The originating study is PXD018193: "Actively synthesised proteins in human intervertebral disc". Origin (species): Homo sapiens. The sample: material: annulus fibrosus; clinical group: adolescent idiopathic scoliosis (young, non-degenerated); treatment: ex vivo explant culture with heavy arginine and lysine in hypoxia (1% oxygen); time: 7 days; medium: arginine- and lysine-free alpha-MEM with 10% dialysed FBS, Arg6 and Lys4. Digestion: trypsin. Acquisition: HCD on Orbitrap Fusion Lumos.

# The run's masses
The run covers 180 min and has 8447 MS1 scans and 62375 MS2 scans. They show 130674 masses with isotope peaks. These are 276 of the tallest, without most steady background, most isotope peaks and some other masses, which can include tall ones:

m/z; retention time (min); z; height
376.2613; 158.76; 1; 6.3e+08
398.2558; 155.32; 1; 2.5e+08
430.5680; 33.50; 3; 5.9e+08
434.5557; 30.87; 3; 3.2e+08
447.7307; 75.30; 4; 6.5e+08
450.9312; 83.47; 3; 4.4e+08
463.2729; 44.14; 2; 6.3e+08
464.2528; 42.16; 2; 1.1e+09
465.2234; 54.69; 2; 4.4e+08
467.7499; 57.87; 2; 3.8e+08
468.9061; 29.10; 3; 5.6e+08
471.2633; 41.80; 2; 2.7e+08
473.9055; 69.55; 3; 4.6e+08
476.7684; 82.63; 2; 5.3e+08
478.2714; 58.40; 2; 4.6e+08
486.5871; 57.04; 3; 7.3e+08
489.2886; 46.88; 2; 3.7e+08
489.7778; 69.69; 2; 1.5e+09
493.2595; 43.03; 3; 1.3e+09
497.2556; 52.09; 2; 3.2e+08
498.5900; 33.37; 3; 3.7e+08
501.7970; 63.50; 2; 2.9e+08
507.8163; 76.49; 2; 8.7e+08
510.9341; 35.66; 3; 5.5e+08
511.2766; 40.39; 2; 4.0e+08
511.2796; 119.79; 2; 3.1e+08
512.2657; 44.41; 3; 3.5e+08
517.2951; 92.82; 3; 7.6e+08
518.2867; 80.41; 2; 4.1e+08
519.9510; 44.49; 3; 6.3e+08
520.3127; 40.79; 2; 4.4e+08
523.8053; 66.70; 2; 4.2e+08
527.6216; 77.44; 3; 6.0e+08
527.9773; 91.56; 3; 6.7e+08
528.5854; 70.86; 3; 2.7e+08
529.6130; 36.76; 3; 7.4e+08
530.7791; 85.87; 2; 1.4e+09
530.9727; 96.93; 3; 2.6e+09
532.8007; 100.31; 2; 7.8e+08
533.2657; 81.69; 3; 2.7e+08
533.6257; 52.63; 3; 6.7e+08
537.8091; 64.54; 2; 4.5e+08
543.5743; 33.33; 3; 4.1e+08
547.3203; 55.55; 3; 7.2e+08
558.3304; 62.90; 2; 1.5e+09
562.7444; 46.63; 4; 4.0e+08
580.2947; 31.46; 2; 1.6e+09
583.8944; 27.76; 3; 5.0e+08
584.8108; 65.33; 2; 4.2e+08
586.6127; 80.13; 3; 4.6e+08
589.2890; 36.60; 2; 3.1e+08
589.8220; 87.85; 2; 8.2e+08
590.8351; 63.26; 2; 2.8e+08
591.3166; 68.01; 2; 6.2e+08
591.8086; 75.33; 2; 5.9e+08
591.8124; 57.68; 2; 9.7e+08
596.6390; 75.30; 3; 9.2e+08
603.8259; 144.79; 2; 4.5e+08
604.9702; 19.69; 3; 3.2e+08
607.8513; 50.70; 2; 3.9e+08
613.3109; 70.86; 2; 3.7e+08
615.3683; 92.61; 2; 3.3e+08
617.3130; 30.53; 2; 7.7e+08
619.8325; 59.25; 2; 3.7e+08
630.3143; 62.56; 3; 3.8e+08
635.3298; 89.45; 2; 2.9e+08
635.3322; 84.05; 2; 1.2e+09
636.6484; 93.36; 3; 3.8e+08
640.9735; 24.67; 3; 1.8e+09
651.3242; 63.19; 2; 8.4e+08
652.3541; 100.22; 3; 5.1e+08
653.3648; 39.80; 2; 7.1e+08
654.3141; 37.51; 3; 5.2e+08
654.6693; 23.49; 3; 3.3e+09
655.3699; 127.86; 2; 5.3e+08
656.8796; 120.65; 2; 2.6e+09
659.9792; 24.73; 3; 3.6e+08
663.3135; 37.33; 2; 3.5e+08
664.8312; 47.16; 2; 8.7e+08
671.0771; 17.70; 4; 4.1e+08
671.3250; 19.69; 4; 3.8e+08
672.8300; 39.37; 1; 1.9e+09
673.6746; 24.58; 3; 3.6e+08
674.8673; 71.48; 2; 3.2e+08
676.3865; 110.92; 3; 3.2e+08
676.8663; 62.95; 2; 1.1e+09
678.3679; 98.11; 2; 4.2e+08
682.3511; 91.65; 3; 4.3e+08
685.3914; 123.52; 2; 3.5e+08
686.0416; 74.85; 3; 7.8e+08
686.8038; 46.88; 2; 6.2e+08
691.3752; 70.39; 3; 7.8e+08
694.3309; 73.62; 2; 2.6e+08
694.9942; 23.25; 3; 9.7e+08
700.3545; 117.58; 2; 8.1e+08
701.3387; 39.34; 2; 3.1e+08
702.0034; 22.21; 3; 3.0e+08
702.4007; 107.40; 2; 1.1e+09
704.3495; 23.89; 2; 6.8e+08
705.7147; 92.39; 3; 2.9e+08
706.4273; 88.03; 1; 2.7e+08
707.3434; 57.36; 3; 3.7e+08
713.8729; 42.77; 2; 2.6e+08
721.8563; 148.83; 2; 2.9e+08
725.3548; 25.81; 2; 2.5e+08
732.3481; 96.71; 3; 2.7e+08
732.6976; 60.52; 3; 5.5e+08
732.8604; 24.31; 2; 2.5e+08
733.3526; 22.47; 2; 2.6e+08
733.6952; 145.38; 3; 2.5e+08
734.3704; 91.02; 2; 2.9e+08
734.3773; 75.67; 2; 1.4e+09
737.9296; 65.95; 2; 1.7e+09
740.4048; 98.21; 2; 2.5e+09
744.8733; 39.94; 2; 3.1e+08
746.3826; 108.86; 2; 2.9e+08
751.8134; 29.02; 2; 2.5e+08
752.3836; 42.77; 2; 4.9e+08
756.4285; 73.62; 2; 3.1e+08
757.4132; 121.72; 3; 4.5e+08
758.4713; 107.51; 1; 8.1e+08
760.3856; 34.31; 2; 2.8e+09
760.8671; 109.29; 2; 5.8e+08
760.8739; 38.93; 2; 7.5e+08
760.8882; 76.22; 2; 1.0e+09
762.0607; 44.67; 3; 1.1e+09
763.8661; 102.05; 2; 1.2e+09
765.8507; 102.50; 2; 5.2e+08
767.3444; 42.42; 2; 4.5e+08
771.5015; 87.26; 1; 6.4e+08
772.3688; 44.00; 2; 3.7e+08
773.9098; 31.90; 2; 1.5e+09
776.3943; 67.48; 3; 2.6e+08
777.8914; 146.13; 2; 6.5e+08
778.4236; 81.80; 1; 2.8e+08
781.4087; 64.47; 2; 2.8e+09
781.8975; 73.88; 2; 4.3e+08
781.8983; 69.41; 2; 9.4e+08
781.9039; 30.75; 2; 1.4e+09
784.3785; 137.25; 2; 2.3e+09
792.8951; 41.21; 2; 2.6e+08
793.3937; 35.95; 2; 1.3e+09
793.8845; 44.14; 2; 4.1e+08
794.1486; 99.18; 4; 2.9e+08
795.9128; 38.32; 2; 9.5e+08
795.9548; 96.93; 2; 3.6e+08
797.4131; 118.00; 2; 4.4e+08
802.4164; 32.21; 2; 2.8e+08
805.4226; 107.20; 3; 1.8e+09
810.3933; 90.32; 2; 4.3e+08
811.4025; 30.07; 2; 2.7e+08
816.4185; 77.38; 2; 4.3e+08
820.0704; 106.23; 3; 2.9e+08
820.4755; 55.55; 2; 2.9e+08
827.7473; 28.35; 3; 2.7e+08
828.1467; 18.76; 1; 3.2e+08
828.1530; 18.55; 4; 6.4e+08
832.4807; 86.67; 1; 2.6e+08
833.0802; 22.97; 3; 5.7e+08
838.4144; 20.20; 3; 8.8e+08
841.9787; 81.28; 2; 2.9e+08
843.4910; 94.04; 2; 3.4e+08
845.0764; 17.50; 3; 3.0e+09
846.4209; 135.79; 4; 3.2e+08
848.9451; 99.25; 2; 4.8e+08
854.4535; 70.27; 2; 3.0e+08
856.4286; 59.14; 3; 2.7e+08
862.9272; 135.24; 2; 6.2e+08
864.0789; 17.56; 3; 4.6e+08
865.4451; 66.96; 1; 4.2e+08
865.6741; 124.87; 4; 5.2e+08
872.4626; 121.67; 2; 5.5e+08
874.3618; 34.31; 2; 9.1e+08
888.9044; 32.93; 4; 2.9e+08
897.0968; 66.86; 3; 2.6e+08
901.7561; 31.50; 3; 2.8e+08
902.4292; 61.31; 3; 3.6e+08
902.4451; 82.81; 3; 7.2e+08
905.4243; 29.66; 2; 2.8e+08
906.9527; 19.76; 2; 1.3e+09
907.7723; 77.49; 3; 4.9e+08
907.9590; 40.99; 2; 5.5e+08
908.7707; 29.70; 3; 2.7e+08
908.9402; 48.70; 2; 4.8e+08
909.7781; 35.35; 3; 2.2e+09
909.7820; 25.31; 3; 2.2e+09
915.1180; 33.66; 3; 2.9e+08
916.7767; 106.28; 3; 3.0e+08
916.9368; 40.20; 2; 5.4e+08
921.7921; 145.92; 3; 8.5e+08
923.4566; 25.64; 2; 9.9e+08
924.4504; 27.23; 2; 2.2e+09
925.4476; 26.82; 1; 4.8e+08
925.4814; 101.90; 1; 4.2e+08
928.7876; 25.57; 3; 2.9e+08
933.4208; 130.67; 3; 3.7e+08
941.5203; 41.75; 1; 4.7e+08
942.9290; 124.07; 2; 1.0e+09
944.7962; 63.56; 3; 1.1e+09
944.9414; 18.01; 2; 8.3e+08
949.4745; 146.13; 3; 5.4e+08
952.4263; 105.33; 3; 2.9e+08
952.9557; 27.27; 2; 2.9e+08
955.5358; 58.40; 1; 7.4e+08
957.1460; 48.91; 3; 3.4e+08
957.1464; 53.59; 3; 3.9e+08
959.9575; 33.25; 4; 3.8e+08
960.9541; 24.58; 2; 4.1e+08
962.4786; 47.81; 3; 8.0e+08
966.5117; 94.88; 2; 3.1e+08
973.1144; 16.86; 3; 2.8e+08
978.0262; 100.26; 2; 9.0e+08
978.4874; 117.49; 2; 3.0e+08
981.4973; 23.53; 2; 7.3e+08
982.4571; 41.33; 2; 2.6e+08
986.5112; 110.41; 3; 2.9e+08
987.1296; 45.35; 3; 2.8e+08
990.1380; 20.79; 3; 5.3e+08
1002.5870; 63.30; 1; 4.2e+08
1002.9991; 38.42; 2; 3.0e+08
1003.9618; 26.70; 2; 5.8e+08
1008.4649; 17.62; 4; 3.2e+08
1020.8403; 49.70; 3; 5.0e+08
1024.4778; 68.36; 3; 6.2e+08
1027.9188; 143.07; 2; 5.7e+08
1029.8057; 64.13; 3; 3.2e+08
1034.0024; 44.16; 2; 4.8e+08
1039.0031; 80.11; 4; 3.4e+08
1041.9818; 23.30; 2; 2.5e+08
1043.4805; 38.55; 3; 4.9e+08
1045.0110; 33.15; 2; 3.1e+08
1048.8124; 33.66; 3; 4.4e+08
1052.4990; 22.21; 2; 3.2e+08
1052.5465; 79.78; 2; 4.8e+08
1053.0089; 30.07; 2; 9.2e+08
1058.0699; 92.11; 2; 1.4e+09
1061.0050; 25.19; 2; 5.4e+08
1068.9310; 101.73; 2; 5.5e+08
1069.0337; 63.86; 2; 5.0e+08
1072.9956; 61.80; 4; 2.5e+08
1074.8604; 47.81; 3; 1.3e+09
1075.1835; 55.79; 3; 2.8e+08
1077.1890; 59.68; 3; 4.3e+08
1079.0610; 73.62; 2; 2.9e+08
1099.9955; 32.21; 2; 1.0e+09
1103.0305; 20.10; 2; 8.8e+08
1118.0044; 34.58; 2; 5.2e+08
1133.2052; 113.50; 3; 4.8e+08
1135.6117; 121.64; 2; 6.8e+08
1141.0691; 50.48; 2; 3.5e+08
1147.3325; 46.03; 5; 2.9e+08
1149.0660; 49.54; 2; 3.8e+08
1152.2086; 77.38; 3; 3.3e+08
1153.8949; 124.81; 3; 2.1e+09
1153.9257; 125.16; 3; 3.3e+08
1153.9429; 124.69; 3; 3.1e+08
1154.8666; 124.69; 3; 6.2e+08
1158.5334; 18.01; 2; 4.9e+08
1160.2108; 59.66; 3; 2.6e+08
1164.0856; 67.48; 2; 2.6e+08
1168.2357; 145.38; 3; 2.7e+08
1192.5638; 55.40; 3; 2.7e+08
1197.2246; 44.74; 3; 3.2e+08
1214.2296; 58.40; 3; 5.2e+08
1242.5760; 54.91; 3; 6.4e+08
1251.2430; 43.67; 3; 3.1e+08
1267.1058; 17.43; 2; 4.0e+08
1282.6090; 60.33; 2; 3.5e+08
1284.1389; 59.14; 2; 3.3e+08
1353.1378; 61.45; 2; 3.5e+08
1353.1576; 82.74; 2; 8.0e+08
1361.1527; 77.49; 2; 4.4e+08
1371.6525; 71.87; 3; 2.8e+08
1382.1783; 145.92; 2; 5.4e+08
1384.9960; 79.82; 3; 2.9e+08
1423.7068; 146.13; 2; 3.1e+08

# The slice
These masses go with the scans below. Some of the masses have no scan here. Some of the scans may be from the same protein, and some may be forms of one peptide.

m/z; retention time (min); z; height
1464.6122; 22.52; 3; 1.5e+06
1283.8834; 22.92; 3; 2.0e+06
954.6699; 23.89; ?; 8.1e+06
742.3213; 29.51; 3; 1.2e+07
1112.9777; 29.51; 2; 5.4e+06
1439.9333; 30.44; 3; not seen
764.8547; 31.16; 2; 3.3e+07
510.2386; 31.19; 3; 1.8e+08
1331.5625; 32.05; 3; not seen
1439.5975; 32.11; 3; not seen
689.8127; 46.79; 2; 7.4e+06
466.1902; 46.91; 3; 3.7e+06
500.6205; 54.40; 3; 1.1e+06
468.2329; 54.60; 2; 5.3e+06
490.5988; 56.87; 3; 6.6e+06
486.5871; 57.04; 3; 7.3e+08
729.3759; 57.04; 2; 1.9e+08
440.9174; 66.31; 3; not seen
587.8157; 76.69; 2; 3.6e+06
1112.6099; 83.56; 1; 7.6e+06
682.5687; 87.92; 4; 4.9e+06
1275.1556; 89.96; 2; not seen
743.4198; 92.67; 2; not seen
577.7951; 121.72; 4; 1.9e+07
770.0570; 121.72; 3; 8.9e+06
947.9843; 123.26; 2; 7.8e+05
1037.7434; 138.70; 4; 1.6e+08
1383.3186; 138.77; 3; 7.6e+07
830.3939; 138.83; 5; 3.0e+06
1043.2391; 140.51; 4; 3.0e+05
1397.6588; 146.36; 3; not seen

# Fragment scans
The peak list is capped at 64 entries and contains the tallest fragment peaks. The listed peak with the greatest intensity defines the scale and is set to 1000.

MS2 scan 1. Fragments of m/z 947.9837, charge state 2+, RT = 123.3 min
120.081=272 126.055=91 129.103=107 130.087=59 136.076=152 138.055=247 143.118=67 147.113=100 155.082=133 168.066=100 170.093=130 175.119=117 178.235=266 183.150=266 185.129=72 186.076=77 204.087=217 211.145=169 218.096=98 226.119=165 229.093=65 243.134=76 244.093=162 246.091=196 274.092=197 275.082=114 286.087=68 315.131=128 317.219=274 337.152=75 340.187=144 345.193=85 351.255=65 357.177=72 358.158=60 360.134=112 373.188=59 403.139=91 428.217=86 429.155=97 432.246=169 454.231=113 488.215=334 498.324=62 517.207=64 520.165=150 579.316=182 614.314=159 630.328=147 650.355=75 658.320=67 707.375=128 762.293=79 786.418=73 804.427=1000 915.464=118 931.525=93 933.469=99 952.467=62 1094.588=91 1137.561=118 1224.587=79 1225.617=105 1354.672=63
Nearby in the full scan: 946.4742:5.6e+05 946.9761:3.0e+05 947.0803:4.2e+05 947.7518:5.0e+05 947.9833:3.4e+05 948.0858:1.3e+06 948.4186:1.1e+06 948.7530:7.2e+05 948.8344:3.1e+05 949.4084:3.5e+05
Peaks accounted for: 351.255: y3, 498.324: y4, 931.525: y8, 1094.588: y9, 1225.617: y10, 1354.672: y11, 185.129: b2, 428.217: b4, 120.081: imm F, 136.076: imm Y
Hits:
- IAQDLEMYGVNYFSIK(+4.03) (90%)

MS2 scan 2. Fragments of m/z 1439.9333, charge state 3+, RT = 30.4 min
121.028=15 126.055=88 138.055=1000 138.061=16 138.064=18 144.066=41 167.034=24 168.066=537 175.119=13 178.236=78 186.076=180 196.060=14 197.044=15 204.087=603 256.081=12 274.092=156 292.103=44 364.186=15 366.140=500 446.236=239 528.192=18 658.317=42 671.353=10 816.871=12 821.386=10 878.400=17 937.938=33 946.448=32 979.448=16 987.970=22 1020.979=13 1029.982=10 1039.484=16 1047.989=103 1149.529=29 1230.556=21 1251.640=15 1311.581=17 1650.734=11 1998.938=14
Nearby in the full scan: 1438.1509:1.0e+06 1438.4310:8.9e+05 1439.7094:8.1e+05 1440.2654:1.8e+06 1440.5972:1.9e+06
Peaks accounted for: 175.119: y1, 446.236: y4, 658.317: y6, 821.386: y7, 878.400: y8, 979.448: y9, 364.186: b3, 671.353: b6, 138.055: HexNAc fragment oxonium, 144.066: HexNAc fragment oxonium, 168.066: HexNAc-2H2O oxonium, 186.076: HexNAc-H2O oxonium, 204.087: HexNAc oxonium, 366.140: HexHexNAc oxonium, 528.192: Hex2HexNAc oxonium, 946.448: Y0 2+, 1047.989: Y1 2+, 1149.529: Y2 2+, 1230.556: Y3 2+, 1311.581: Y4 2+
Hits:
- TVYVHANQTGYPDPSSR with an N-glycan of about 2426 Da, composition not settled (90%)

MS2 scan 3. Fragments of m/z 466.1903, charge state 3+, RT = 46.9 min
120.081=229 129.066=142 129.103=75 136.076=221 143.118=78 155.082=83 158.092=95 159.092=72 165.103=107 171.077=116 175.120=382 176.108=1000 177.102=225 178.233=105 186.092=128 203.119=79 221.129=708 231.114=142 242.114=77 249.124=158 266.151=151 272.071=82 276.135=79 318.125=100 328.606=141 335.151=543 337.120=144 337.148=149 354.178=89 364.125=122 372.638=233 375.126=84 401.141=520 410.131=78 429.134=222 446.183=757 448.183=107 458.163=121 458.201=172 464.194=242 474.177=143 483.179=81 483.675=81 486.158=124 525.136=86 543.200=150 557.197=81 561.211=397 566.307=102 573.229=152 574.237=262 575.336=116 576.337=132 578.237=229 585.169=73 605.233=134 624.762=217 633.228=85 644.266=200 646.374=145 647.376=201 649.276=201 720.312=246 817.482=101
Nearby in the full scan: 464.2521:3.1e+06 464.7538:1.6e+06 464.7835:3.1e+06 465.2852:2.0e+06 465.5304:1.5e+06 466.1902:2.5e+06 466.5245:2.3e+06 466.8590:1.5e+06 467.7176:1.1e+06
Peaks accounted for: 175.120: y1, 335.151: y2, 464.194: y3, 578.237: y4, 649.276: y5, 720.312: y6, 249.124: b2, 158.092: y1-NH3, 318.125: y2-NH3, 446.183: y3-H2O, 561.211: y4-NH3, 231.114: b2-H2O, 221.129: a2, 429.134: FQE(+23.96) internal, 120.081: imm F
Hits:
- FTFQEAANEC(+57.02)R plus an aluminium ion in place of three protons (+23.958 Da), site not determined (90%)

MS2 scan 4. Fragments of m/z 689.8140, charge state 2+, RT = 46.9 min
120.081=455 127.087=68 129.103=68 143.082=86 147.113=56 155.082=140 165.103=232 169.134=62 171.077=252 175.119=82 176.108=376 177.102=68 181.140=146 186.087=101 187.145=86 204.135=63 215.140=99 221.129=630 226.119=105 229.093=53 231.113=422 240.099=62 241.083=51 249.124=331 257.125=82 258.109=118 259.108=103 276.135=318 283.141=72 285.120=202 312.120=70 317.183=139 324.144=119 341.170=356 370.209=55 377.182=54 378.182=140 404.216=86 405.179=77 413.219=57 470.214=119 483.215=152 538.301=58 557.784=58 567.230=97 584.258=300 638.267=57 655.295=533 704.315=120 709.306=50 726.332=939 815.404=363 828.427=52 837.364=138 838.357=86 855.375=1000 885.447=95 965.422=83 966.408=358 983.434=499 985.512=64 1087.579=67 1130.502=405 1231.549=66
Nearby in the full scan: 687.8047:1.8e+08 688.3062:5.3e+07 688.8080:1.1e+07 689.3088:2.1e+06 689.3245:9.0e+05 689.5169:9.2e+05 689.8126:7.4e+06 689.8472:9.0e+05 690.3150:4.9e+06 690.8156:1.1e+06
Peaks accounted for: 181.140: y1, 341.170: y2, 470.214: y3, 584.258: y4, 655.295: y5, 726.332: y6, 855.375: y7, 983.434: y8, 1130.502: y9, 1231.549: y10, 249.124: b2, 324.144: y2-NH3, 567.230: y4-NH3, 638.267: y5-NH3, 709.306: y6-NH3, 837.364: y7-H2O, 965.422: y8-H2O, 966.408: y8-NH3, 483.215: y8-H2O 2+, 231.113: b2-H2O, 378.182: b3-H2O, 221.129: a2, 143.082: AA internal, 186.087: AN internal, 240.099: QE-H2O internal, 257.125: AAN internal, 258.109: QE internal, 276.135: FQ internal, 377.182: TFQ internal, 405.179: FQE internal, 120.081: imm F
Hits:
- FTFQEAANEC(+57.02)R(+6.02) (99%)

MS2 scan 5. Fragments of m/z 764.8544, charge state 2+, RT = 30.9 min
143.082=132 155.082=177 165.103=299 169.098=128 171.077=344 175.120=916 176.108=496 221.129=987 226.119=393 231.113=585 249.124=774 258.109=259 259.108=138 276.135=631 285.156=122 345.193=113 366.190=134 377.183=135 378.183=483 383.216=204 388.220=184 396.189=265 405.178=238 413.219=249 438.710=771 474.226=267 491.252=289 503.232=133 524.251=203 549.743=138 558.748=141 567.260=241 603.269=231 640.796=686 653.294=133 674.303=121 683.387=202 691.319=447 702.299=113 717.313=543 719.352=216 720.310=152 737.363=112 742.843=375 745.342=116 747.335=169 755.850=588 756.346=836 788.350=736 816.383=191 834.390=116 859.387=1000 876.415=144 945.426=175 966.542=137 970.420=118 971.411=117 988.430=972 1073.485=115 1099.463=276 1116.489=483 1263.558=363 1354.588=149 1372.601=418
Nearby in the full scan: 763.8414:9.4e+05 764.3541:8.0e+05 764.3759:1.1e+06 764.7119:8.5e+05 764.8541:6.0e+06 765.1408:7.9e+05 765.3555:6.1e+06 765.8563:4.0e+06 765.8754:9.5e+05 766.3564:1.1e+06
Against scan 4, the neutral mass is about 150.08 Da heavier. Shared peaks include that scan's b2. Shifted by that mass: scan 4's y2 to 491.252 (y3 here), y6 to 876.415 (y7 here).
Peaks accounted for: 175.120: y1, 491.252: y3, 876.415: y7, 438.710: y7 2+, 503.232: y8 2+, 567.260: y9 2+, 640.796: y10 2+, 691.319: y11 2+, 249.124: b2, 396.189: b3, 524.251: b4, 653.294: b5, 1354.588: b11, 474.226: y3-NH3, 603.269: y4-NH3, 717.313: y5-NH3, 788.350: y6-NH3, 859.387: y7-NH3, 988.430: y8-NH3, 1116.489: y9-NH3, 558.748: y9-NH3 2+, 1263.558: y10-NH3, 231.113: b2-H2O, 378.183: b3-H2O, 221.129: a2, 755.850: precursor-H2O 2+, 756.346: precursor-NH3 2+, 143.082: AA internal, 258.109: QE internal, 276.135: FQ internal, 377.183: TFQ internal, 405.178: FQE internal
Hits:
- FTFQEAANEC(+57.02)RR (99%)

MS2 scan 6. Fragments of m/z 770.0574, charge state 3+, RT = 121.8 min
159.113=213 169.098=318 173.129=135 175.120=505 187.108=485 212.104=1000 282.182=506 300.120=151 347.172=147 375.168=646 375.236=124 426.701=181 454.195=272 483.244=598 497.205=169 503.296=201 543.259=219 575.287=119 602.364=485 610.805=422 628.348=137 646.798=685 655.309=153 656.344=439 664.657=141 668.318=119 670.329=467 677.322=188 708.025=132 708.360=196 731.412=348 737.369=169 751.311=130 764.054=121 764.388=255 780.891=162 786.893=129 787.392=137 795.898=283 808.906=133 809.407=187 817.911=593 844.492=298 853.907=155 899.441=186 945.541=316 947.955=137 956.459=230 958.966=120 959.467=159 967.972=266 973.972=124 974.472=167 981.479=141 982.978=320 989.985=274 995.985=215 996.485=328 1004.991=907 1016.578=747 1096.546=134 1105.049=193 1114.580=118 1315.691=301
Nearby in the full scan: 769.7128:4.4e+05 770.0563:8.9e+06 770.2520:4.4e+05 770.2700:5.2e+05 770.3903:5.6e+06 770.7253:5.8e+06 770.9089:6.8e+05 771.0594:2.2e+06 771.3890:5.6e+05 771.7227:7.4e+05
Peaks accounted for: 175.120: y1, 375.236: y3, 503.296: y4, 602.364: y5, 731.412: y6, 844.492: y7, 945.541: y8, 1016.578: y9, 677.322: y12 2+, 817.911: y15 2+, 899.441: y16 2+, 956.459: y17 2+, 1004.991: y18 2+, 670.329: y18 3+, 708.025: y19 3+, 1105.049: y20 2+, 187.108: b2, 668.318: y12-H2O 2+, 808.906: y15-H2O 2+, 947.955: y17-NH3 2+, 995.985: y18-H2O 2+, 996.485: y18-NH3 2+, 169.098: b2-H2O, 282.182: b3-H2O, 656.344: b6-H2O, 159.113: a2, 764.054: precursor-H2O 3+, 764.388: precursor-NH3 3+, 212.104: PN internal, 375.168: PNY internal, 543.259: PNYPA internal, 708.360: y19 3+ 13C, 809.407: y15-H2O 2+ 13C
Hits:
- VSLPNYPAIPSDATLEVQSLR with a calcium ion in place of two protons (+37.947 Da) (unlocalised) (90%)

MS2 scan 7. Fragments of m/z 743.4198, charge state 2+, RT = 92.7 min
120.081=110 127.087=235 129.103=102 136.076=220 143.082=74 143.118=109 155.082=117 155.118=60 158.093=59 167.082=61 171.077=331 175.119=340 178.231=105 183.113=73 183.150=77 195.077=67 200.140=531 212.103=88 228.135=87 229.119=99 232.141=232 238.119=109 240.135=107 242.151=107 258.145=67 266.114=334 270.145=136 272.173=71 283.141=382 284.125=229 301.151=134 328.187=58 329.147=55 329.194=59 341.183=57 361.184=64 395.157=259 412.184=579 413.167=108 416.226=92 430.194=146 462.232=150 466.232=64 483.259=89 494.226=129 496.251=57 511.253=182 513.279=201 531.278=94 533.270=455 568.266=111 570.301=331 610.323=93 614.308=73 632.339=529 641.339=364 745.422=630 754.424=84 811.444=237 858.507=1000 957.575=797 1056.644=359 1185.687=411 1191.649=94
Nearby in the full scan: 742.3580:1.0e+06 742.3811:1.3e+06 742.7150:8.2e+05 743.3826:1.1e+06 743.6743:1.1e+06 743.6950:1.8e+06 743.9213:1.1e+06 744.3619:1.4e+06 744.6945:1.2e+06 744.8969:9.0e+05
Peaks accounted for: 175.119: y1, 232.141: y2, 361.184: y3, 462.232: y4, 533.270: y5, 632.339: y6, 745.422: y7, 858.507: y8, 957.575: y9, 1056.644: y10, 1185.687: y11, 301.151: b2, 430.194: b3, 158.093: y1-NH3, 283.141: b2-H2O, 284.125: b2-NH3, 412.184: b3-H2O, 413.167: b3-NH3, 511.253: b4-H2O, 610.323: b5-H2O, 229.119: EV internal, 240.135: KE-H2O internal, 258.145: KE internal, 328.187: EVV internal
Hits:
- (+43.01)-EKEVVLLVATEGR (90%)

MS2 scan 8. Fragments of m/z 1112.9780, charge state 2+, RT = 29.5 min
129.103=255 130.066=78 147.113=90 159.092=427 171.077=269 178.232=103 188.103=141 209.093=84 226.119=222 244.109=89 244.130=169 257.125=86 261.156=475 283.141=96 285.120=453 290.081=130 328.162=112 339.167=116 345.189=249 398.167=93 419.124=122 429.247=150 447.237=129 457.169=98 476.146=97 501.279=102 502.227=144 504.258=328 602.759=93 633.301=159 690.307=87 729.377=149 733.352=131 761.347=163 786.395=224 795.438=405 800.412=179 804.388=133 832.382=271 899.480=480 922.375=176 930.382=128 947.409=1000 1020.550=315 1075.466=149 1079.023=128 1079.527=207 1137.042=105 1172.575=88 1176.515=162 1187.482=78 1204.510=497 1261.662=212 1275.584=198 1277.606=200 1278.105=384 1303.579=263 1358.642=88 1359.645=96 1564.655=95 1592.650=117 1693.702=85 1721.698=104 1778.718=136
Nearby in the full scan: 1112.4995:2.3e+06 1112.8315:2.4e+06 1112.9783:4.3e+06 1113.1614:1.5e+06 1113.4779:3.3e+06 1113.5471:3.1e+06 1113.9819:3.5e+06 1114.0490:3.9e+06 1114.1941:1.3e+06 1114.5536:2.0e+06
Peaks accounted for: 147.113: y1, 261.156: y2, 447.237: y3, 504.258: y4, 633.301: y5, 922.375: y7, 502.227: b4, 690.307: b6, 761.347: b7, 832.382: b8, 947.409: b9, 1075.466: b10, 1204.510: b11, 602.759: b11 2+, 1303.579: b12, 1592.650: b14, 1721.698: b15, 1778.718: b16, 129.103: y1-H2O, 244.130: y2-NH3, 930.382: b9-NH3, 1187.482: b11-NH3, 345.189: a3, 733.352: a7, 804.388: a8, 1176.515: a11, 1275.584: a12, 1564.655: a14, 1693.702: a15, 244.109: GW internal, 290.081: C(+57.02)E internal, 419.124: C(+57.02)EE internal, 476.146: C(+57.02)EEG internal, 159.092: imm W
Hits:
- RESESTAADQEVC(+57.02)EEGWNK (99%)

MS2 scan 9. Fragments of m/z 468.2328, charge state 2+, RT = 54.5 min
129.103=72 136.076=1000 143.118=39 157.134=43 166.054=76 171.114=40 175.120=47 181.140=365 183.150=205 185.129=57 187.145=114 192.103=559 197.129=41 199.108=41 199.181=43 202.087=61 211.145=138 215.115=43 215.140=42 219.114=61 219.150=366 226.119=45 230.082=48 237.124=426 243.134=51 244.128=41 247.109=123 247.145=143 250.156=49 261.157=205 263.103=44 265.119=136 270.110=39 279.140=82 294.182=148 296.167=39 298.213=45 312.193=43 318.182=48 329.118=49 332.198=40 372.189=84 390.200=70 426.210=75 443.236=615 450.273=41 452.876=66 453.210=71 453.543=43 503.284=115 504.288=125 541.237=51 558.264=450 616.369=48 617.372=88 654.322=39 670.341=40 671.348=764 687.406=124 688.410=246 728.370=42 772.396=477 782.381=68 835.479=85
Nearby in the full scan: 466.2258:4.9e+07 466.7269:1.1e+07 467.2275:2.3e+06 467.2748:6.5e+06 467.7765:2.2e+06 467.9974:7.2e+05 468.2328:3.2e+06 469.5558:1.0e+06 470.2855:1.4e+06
Peaks accounted for: 181.140: y1, 296.167: y2, 443.236: y3, 558.264: y4, 671.348: y5, 772.396: y6, 265.119: b2, 279.140: y2-NH3, 426.210: y3-NH3, 541.237: y4-NH3, 654.322: y5-NH3, 247.109: b2-H2O, 237.124: a2, 187.145: TL-CO internal, 197.129: TL-H2O internal, 215.140: TL internal, 263.103: DF internal, 136.076: imm Y
Hits:
- YTLDFDR(+6.02) (99%)

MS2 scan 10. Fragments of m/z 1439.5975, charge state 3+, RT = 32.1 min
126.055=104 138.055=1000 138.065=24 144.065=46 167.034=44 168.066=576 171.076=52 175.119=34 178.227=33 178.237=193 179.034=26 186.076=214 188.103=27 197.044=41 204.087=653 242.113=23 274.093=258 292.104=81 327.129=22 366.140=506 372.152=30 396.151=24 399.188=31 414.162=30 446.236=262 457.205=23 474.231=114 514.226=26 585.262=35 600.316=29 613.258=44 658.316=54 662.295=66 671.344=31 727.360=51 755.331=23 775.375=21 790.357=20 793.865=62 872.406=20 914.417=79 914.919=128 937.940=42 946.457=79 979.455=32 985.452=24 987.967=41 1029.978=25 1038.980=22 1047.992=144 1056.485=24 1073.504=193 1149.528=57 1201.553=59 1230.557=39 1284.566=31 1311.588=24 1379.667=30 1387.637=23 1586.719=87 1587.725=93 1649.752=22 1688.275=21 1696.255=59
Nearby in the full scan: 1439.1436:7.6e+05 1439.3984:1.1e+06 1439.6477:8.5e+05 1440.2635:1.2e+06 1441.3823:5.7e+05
Peaks accounted for: 175.119: y1, 446.236: y4, 658.316: y6, 979.455: y9, 600.316: b5, 138.055: HexNAc fragment oxonium, 144.065: HexNAc fragment oxonium, 168.066: HexNAc-2H2O oxonium, 186.076: HexNAc-H2O oxonium, 204.087: HexNAc oxonium, 274.093: NeuAc-H2O oxonium, 292.104: NeuAc oxonium, 366.140: HexHexNAc oxonium, 946.457: Y0 2+, 1047.992: Y1 2+, 1149.528: Y2 2+, 1230.557: Y3 2+, 1311.588: Y4 2+
Hits:
- TVYVHANQTGYPDPSSR with an N-glycan of about 2425 Da, composition not settled (90%)

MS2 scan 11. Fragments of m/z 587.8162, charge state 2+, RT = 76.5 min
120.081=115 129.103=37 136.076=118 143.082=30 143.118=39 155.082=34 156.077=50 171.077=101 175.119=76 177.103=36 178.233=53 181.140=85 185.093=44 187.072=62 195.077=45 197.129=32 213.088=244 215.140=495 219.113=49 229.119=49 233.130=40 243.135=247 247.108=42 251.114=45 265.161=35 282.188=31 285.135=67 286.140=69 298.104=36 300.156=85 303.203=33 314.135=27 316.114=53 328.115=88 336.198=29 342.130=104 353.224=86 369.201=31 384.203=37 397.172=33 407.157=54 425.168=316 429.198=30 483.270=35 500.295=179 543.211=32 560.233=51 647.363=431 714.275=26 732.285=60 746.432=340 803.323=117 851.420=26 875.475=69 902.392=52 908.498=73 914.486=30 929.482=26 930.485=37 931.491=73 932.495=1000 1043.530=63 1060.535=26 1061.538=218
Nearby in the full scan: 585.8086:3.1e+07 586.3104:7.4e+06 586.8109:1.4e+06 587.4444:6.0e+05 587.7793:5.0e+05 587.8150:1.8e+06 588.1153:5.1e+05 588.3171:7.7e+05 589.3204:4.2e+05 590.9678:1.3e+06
Peaks accounted for: 181.140: y1, 282.188: y2, 353.224: y3, 500.295: y4, 647.363: y5, 746.432: y6, 875.475: y7, 932.495: y8, 1061.538: y9, 243.135: b2, 300.156: b3, 429.198: b4, 265.161: y2-NH3, 336.198: y3-NH3, 483.270: y4-NH3, 914.486: y8-H2O, 1043.530: y9-H2O, 215.140: a2, 187.072: EG internal, 219.113: FA internal, 229.119: EV internal, 286.140: GEV internal, 298.104: EGE-H2O internal, 316.114: EGE internal, 120.081: imm F
Hits:
- LEGEVFFATR(+6.02) (99%)

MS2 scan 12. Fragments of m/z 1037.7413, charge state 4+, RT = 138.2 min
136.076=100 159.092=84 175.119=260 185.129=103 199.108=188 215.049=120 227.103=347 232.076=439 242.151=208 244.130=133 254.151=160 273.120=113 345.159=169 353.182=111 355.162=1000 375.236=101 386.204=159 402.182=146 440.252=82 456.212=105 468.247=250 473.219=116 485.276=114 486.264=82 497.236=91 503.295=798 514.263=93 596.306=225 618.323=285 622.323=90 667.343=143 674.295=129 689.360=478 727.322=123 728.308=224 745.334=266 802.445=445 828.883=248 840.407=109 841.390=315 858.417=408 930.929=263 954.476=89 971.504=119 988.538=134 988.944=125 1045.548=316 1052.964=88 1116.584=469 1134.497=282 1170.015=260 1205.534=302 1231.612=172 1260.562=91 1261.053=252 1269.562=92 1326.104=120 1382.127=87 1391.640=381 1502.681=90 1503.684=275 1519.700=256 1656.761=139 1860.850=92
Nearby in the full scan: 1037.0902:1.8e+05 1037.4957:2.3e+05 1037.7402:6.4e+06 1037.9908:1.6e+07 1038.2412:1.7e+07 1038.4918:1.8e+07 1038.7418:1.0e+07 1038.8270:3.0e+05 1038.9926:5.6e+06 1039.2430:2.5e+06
Peaks accounted for: 175.119: y1, 375.236: y3, 503.295: y4, 618.323: y5, 689.360: y6, 802.445: y7, 1045.548: y9, 1116.584: y10, 1231.612: y11, 1391.640: y12, 1519.700: y13, 1656.761: y14, 828.883: y14 2+, 1860.850: y16, 930.929: y16 2+, 1052.964: y18 2+, 1134.497: y19 2+, 1170.015: y20 2+, 1205.534: y21 2+, 1269.562: y22 2+, 1326.104: y23 2+, 232.076: b2, 345.159: b3, 473.219: b4, 674.295: b6, 745.334: b7, 858.417: b8, 971.504: b9, 486.264: y4-NH3, 1502.681: y13-NH3, 1260.562: y22-H2O 2+, 1261.053: y22-NH3 2+, 727.322: b7-H2O, 728.308: b7-NH3, 840.407: b8-H2O, 841.390: b8-NH3, 954.476: b9-NH3, 185.129: AI internal, 199.108: TP internal, 227.103: PE internal, 242.151: LQ internal, 273.120: NSA internal, 355.162: PEQ internal, 386.204: NSAI internal, 402.182: C(+57.02)LQ internal, 456.212: TPEQ internal, 468.247: PEQL internal, 596.306: PEQLQ internal, 667.343: PEQLQA internal, 136.076: imm Y, 159.092: imm W
Hits:
- AC(+57.02)LQNSAIIATPEQLQAAYEDGFHQC(+57.02)DAGWLADQTVR (99%)

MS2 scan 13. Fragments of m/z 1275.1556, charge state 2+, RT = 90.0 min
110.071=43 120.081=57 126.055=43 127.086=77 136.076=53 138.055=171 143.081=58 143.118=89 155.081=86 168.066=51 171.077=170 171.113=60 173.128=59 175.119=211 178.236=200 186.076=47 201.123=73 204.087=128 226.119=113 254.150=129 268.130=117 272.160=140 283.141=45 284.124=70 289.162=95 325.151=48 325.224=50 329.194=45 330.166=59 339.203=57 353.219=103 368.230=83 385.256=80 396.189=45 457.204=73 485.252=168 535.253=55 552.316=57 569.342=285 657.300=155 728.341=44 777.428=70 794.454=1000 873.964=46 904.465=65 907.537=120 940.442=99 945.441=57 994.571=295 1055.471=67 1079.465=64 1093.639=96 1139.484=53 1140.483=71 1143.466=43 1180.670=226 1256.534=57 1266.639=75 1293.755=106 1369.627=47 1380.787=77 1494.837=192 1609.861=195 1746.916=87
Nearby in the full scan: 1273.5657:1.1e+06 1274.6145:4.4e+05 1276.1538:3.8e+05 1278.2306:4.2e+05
Peaks accounted for: 175.119: y1, 385.256: y3, 569.342: y5, 794.454: y7, 907.537: y8, 994.571: y9, 1093.639: y10, 1180.670: y11, 1293.755: y12, 1380.787: y13, 1494.837: y14, 1609.861: y15, 1746.916: y16, 873.964: y16 2+, 171.113: b2, 272.160: b3, 940.442: b9, 1055.471: b10, 1256.534: b12, 1369.627: b13, 368.230: y3-NH3, 552.316: y5-NH3, 777.428: y7-NH3, 254.150: b3-H2O, 353.219: b4-H2O, 143.118: a2, 1266.639: precursor-NH3 2+, 173.128: VT-CO internal, 201.123: VT internal, 226.119: PQ internal, 330.166: TVE internal, 339.203: IPQ internal, 110.071: imm H
Hits:
- AVTVETSDHDNSLSVSIPQPSPLR (99%)

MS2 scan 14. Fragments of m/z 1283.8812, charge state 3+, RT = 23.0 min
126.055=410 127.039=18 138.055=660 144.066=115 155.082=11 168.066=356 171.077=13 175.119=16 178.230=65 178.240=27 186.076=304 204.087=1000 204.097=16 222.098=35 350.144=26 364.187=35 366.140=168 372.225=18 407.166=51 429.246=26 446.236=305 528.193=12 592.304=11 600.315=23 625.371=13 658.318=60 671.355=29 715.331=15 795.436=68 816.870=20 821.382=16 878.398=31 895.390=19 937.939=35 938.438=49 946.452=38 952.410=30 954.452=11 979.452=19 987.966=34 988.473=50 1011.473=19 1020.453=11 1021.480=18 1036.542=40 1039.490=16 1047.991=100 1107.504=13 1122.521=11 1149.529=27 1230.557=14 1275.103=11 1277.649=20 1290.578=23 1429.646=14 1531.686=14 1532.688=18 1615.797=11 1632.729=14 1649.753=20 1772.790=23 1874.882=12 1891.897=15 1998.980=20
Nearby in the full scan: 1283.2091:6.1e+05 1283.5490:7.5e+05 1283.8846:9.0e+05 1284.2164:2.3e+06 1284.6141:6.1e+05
Peaks accounted for: 175.119: y1, 446.236: y4, 658.318: y6, 821.382: y7, 878.398: y8, 979.452: y9, 1107.504: y10, 1429.646: y13, 715.331: y13 2+, 364.187: b3, 600.315: b5, 671.355: b6, 138.055: HexNAc fragment oxonium, 144.066: HexNAc fragment oxonium, 168.066: HexNAc-2H2O oxonium, 186.076: HexNAc-H2O oxonium, 204.087: HexNAc oxonium, 366.140: HexHexNAc oxonium, 528.193: Hex2HexNAc oxonium, 946.452: Y0 2+, 1047.991: Y1 2+, 1149.529: Y2 2+, 1230.557: Y3 2+, 1891.897: Y0
Hits:
- TVYVHANQTGYPDPSSR plus an N-glycan near 1956 Da; its composition is open, taking the precursor as the M+2 isotope peak (90%)

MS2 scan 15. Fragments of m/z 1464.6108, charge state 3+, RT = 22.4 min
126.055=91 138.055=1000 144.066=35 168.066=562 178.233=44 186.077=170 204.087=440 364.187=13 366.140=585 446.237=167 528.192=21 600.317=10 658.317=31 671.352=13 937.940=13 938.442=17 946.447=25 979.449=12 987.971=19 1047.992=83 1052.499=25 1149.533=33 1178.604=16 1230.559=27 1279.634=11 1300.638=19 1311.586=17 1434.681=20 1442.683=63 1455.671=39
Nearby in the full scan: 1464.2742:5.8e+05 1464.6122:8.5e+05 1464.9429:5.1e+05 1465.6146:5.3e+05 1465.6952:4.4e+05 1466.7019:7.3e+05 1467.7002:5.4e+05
Peaks accounted for: 446.237: y4, 658.317: y6, 979.449: y9, 364.187: b3, 600.317: b5, 671.352: b6, 138.055: HexNAc fragment oxonium, 144.066: HexNAc fragment oxonium, 168.066: HexNAc-2H2O oxonium, 186.077: HexNAc-H2O oxonium, 204.087: HexNAc oxonium, 366.140: HexHexNAc oxonium, 528.192: Hex2HexNAc oxonium, 946.447: Y0 2+, 1047.992: Y1 2+, 1149.533: Y2 2+, 1230.559: Y3 2+, 1311.586: Y4 2+
Hits:
- TVYVHANQTGYPDPSSR, glycosylated (about 2499 Da of glycan, composition uncertain), taking the precursor as the M+1 isotope peak (90%)

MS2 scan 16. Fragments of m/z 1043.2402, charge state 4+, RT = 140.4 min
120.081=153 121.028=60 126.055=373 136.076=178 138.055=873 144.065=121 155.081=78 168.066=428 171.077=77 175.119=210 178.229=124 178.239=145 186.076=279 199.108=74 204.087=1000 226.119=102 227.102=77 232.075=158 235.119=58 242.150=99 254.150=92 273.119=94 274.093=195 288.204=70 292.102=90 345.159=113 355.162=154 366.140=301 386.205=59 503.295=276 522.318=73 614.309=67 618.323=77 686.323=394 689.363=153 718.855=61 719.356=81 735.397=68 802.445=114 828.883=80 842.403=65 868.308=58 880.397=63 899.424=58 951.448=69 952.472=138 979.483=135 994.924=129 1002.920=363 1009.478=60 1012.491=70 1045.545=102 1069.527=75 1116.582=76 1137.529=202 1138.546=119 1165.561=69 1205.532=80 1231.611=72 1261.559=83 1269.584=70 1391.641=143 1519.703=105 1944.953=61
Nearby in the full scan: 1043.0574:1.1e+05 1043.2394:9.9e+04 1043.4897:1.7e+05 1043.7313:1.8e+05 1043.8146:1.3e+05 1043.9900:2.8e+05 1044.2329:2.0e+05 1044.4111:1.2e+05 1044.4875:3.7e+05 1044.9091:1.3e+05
Peaks accounted for: -
Hits: unknown

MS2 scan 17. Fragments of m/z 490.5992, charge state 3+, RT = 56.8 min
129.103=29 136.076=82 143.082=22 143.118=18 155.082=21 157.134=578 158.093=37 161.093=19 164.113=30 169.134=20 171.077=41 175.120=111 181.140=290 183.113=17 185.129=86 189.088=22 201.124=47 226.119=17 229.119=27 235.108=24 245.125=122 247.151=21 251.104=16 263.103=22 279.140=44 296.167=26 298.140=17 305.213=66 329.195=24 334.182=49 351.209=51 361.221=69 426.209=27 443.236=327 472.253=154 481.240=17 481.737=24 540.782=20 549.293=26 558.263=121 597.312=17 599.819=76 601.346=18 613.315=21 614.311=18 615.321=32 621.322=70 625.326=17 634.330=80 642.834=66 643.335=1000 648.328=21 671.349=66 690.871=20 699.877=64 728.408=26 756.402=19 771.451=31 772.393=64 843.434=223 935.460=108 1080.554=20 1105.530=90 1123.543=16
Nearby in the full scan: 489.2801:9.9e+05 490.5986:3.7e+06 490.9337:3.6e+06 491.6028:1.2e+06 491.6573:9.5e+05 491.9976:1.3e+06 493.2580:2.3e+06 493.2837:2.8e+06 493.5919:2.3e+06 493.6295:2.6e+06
Against scan 9, the neutral mass is about 534.32 Da heavier. Recurring here: scan 9's y1, y2, y3, y4, y5 and y6.
Peaks accounted for: 181.140: y1, 296.167: y2, 443.236: y3, 558.263: y4, 671.349: y5, 772.393: y6, 935.460: y7, 549.293: y8 2+, 599.819: y9 2+, 643.335: y10 2+, 699.877: y11 2+, 185.129: b2, 164.113: y1-NH3, 279.140: y2-NH3, 426.209: y3-NH3, 1080.554: y8-NH3, 540.782: y8-NH3 2+, 634.330: y10-H2O 2+, 690.871: y11-H2O 2+, 157.134: a2, 161.093: ST-CO internal, 171.077: ST-H2O internal, 183.113: IS-H2O internal, 189.088: ST internal, 201.124: IS internal, 229.119: LD internal, 235.108: DF-CO internal, 263.103: DF internal, 351.209: STR(+6.02) internal, 136.076: imm Y
Hits:
- AISTR(+6.02)YTLDFDR(+6.02) (99%)

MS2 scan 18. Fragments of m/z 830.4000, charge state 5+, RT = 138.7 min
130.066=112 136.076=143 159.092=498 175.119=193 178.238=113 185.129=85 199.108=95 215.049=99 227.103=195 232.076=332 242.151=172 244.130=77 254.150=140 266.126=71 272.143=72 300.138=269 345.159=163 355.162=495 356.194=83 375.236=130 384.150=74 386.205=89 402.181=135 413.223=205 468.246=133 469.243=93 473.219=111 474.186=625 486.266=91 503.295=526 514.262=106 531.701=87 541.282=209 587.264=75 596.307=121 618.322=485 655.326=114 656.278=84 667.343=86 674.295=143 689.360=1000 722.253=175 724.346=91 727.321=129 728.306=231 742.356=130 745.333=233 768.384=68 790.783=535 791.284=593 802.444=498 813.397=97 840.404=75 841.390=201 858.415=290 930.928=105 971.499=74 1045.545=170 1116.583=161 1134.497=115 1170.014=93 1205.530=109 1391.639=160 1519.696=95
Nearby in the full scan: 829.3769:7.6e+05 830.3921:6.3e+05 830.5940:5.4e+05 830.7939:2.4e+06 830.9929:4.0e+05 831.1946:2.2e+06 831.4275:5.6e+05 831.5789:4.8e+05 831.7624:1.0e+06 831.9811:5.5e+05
Same neutral mass as scan 12, at another charge. Recurring here: that scan's y9, y10, y12, y13, y16 2+, y19 2+, y20 2+ and y21 2+.
Peaks accounted for: 175.119: y1, 375.236: y3, 503.295: y4, 618.322: y5, 689.360: y6, 802.444: y7, 1045.545: y9, 1116.583: y10, 1391.639: y12, 1519.696: y13, 930.928: y16 2+, 1134.497: y19 2+, 1170.014: y20 2+, 1205.530: y21 2+, 232.076: b2, 345.159: b3, 473.219: b4, 587.264: b5, 674.295: b6, 745.333: b7, 858.415: b8, 971.499: b9, 486.266: y4-NH3, 656.278: b6-H2O, 727.321: b7-H2O, 728.306: b7-NH3, 840.404: b8-H2O, 841.390: b8-NH3, 185.129: AI internal, 199.108: TP internal, 227.103: PE internal, 242.151: LQ internal, 266.126: HQ internal, 355.162: PEQ internal, 356.194: LQN internal, 386.205: NSAI internal, 402.181: C(+57.02)LQ internal, 468.246: PEQL internal, 596.307: PEQLQ internal, 667.343: PEQLQA internal, 136.076: imm Y, 159.092: imm W
Hits:
- AC(+57.02)LQNSAIIATPEQLQAAYEDGFHQC(+57.02)DAGWLADQTVR (90%)

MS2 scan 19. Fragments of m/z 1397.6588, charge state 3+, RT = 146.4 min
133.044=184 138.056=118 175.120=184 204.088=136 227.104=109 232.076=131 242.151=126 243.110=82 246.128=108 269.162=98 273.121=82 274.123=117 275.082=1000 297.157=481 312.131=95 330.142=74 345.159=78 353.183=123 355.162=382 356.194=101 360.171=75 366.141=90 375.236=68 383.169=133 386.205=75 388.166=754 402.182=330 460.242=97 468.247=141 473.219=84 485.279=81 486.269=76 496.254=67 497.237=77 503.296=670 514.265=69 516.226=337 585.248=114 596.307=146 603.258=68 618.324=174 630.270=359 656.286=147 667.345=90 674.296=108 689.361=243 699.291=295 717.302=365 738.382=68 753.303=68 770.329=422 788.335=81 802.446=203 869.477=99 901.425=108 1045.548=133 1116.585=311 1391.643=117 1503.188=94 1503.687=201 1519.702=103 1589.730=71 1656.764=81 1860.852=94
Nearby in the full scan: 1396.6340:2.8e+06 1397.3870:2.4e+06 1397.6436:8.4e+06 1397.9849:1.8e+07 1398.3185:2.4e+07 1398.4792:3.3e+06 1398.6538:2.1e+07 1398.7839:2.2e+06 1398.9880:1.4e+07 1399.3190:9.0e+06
Against scan 18, this peptide measures about 42.99 Da heavier. Recurring here: scan 18's y4, y5, y6, y7, y9, y10, y12 and y13. Shifted by that mass: that scan's b5 to 630.270, b6 to 717.302, b7 to 788.335, b8 to 901.425.
Peaks accounted for: 175.120: y1, 375.236: y3, 503.296: y4, 618.324: y5, 689.361: y6, 802.446: y7, 1045.548: y9, 1116.585: y10, 1391.643: y12, 1519.702: y13, 1656.764: y14, 1860.852: y16, 1503.188: y26 2+, 275.082: b2, 388.166: b3, 516.226: b4, 630.270: b5, 717.302: b6, 788.335: b7, 901.425: b8, 486.269: y4-NH3, 699.291: b6-H2O, 770.329: b7-H2O, 360.171: a3, 227.104: PE internal, 242.151: LQ internal, 243.110: QN internal, 246.128: C(+57.02)L-CO internal, 273.121: NSA internal, 274.123: C(+57.02)L internal, 312.131: QNS-H2O internal, 330.142: QNS internal, 355.162: PEQ internal, 356.194: LQN internal, 386.205: NSAI internal, 402.182: C(+57.02)LQ internal, 468.247: PEQL internal, 596.307: PEQLQ internal, 667.345: PEQLQA internal, 133.044: imm C(cam), 1503.687: y26 2+ 13C
Hits:
- (+43.01)-AC(+57.02)LQNSAIIATPEQLQAAYEDGFHQC(+57.02)DAGWLADQTVR (90%)

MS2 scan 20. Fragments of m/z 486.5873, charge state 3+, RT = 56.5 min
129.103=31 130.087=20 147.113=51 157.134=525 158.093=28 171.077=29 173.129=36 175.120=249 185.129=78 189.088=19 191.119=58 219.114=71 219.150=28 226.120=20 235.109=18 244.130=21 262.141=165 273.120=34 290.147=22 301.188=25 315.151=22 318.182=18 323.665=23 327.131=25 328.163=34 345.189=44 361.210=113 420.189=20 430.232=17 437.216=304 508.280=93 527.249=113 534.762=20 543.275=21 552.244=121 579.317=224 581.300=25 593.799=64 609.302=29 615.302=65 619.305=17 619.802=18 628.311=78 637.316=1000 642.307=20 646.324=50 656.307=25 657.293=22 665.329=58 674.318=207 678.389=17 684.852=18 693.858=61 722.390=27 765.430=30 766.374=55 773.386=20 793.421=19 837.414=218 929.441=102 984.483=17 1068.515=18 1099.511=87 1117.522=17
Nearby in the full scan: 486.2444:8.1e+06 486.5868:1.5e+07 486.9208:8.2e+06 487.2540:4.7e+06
Compared with scan 17, the neutral mass is about 12.04 Da lighter. Recurring here: that scan's b2. Shifted by that mass, divided by the ion's charge: scan 17's y8 2+ to 543.275, y9 2+ to 593.799, y10 2+ to 637.316, y11 2+ to 693.858.
Peaks accounted for: 175.120: y1, 290.147: y2, 437.216: y3, 219.114: y3 2+, 552.244: y4, 665.329: y5, 766.374: y6, 929.441: y7, 543.275: y8 2+, 593.799: y9 2+, 637.316: y10 2+, 693.858: y11 2+, 185.129: b2, 793.421: b7, 158.093: y1-NH3, 273.120: y2-NH3, 420.189: y3-NH3, 1068.515: y8-NH3, 534.762: y8-NH3 2+, 628.311: y10-H2O 2+, 684.852: y11-H2O 2+, 157.134: a2, 765.430: a7, 171.077: ST-H2O internal, 189.088: ST internal, 345.189: STR internal
Hits:
- AISTRYTLDFDR (99%)

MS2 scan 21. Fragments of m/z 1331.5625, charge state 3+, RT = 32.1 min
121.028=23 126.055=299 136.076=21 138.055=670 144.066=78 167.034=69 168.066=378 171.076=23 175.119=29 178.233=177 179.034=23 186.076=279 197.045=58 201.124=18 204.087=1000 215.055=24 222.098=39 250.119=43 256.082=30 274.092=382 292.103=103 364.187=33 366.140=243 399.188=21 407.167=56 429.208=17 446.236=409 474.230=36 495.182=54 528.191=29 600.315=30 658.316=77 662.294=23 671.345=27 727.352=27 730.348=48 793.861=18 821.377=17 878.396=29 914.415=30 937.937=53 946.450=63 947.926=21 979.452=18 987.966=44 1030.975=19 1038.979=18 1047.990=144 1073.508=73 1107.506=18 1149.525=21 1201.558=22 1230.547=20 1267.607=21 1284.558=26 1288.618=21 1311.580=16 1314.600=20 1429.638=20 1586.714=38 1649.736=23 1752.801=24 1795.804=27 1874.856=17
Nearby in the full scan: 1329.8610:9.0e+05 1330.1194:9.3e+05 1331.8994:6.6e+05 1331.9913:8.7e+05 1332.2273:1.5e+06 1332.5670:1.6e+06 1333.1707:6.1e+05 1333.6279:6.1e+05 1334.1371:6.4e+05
Peaks accounted for: 175.119: y1, 446.236: y4, 658.316: y6, 821.377: y7, 878.396: y8, 979.452: y9, 1107.506: y10, 1429.638: y13, 201.124: b2, 364.187: b3, 600.315: b5, 671.345: b6, 429.208: y4-NH3, 1314.600: b12-NH3, 138.055: HexNAc fragment oxonium, 144.066: HexNAc fragment oxonium, 168.066: HexNAc-2H2O oxonium, 186.076: HexNAc-H2O oxonium, 204.087: HexNAc oxonium, 274.092: NeuAc-H2O oxonium, 292.103: NeuAc oxonium, 366.140: HexHexNAc oxonium, 528.191: Hex2HexNAc oxonium, 946.450: Y0 2+, 1047.990: Y1 2+, 1149.525: Y2 2+, 1230.547: Y3 2+, 1311.580: Y4 2+, 136.076: imm Y
Hits:
- TVYVHANQTGYPDPSSR, glycosylated (about 2101 Da of glycan, composition uncertain) (90%)

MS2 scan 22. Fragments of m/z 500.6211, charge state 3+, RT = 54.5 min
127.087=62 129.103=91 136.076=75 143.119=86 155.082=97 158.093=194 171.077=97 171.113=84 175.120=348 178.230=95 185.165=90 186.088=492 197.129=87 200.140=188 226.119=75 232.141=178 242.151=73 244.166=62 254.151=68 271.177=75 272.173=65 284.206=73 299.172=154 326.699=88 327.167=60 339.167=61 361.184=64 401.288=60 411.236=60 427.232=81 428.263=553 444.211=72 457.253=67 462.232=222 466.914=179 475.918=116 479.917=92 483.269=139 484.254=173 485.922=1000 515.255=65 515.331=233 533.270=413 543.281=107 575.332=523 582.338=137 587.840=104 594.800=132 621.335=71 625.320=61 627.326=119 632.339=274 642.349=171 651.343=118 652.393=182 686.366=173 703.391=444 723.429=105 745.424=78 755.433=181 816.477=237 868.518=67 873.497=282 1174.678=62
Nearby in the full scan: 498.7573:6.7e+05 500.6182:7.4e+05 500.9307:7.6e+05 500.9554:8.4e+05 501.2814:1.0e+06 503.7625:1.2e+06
Against scan 7, the neutral mass is about 14.02 Da heavier. Recurring here: scan 7's y1, y2, y3, y4, y5, y6 and y7. Moved by the same mass: scan 7's b3 to 444.211.
Peaks accounted for: 175.120: y1, 232.141: y2, 361.184: y3, 462.232: y4, 533.270: y5, 632.339: y6, 745.424: y7, 444.211: b3, 543.281: b4, 642.349: b5, 755.433: b6, 868.518: b7, 158.093: y1-NH3, 515.255: y5-H2O, 625.320: b5-NH3
Hits:
- (+57.02)-EKEVVLLVATEGR (65%)
- E(+57.02)KEVVLLVATEGR (5%)

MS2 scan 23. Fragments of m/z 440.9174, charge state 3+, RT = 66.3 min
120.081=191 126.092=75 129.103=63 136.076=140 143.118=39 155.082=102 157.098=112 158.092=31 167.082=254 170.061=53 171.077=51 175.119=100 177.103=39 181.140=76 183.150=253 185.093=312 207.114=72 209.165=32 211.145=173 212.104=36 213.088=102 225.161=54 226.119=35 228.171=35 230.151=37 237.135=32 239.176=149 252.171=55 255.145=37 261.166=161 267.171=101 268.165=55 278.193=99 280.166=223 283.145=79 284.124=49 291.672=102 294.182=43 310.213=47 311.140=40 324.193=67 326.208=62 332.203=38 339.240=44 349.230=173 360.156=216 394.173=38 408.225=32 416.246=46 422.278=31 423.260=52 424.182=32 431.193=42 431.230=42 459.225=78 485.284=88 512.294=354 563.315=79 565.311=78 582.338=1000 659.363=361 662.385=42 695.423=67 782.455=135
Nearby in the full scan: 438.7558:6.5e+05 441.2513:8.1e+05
Peaks accounted for: 181.140: y1, 278.193: y2, 349.230: y3, 175.119: y3 2+, 512.294: y4, 659.363: y5, 416.246: b4, 563.315: b5, 662.385: b6, 261.166: y2-NH3, 332.203: y3-NH3, 284.124: APD internal, 360.156: PDF internal, 431.193: APDF internal, 459.225: PDFV internal, 120.081: imm F, 136.076: imm Y
Hits:
- K(+4.03)APDFVFYAPR(+6.02) (99%)

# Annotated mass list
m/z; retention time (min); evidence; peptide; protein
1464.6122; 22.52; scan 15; TVYVHANQTGYPDPSSR plus an N-glycan near 2499 Da; its composition is open, taking the precursor as the M+1 isotope peak; ACAN
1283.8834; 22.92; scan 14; TVYVHANQTGYPDPSSR with an N-glycan of about 1956 Da, composition not settled, taking the precursor as the M+2 isotope peak; ACAN
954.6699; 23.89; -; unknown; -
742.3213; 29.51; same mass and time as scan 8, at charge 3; RESESTAADQEVC(+57.02)EEGWNK; a variant or close relative of ACAN
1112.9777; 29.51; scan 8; RESESTAADQEVC(+57.02)EEGWNK; a variant or close relative of ACAN
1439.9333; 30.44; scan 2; TVYVHANQTGYPDPSSR with an N-glycan of about 2426 Da, composition not settled; ACAN
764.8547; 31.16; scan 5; FTFQEAANEC(+57.02)RR; ACAN
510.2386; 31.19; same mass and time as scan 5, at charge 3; FTFQEAANEC(+57.02)RR; ACAN
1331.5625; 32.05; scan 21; TVYVHANQTGYPDPSSR with an N-glycan of about 2101 Da, composition not settled; ACAN
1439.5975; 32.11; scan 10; TVYVHANQTGYPDPSSR carrying about 2425 Da of N-glycan of unsettled composition; ACAN
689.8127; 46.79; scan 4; FTFQEAANEC(+57.02)R(+6.02); ACAN
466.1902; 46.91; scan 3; FTFQEAANEC(+57.02)R and an aluminium ion in place of three protons (+23.958 Da), position not fixed by the fragments; ACAN
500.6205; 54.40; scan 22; (+57.02)-EKEVVLLVATEGR (uncertain); ACAN, if the peptide is right
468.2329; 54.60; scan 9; YTLDFDR(+6.02); ACAN
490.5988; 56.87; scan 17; AISTR(+6.02)YTLDFDR(+6.02); ACAN
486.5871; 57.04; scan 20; AISTRYTLDFDR; ACAN
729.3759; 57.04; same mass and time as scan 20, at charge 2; AISTRYTLDFDR; ACAN
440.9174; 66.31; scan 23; K(+4.03)APDFVFYAPR(+6.02); MSN (or a close relative)
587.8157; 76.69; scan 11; LEGEVFFATR(+6.02); ACAN
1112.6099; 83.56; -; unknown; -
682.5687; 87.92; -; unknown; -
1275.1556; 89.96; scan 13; AVTVETSDHDNSLSVSIPQPSPLR; ACAN
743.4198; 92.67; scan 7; (+43.01)-EKEVVLLVATEGR; ACAN
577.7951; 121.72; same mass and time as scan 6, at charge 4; VSLPNYPAIPSDATLEVQSLR with a calcium ion in place of two protons (+37.947 Da) (unlocalised); ACAN
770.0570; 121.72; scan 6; VSLPNYPAIPSDATLEVQSLR and a calcium ion in place of two protons (+37.947 Da), position not fixed by the fragments; ACAN
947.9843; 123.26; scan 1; IAQDLEMYGVNYFSIK(+4.03); MSN
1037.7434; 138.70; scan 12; AC(+57.02)LQNSAIIATPEQLQAAYEDGFHQC(+57.02)DAGWLADQTVR; ACAN
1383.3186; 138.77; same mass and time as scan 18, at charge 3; AC(+57.02)LQNSAIIATPEQLQAAYEDGFHQC(+57.02)DAGWLADQTVR; ACAN
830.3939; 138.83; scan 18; AC(+57.02)LQNSAIIATPEQLQAAYEDGFHQC(+57.02)DAGWLADQTVR; ACAN
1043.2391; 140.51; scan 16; unknown; -
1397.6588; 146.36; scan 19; (+43.01)-AC(+57.02)LQNSAIIATPEQLQAAYEDGFHQC(+57.02)DAGWLADQTVR; ACAN

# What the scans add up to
- Scans 1 and 23: 2 peptides of Moesin (MSN, P26038). These scans cover residues 194-209 and 263-273 of its 577 residues. 1 of the peptides could also come from a close relative.
- Scans 2, 3, 4, 5, 6, 7, 8, 9, 10, 11, 12, 13, 14, 15, 17, 18, 19, 20 and 21: 11 peptides of Aggrecan core protein (ACAN, P16112) or of its close relatives. Scan 22 may belong here too.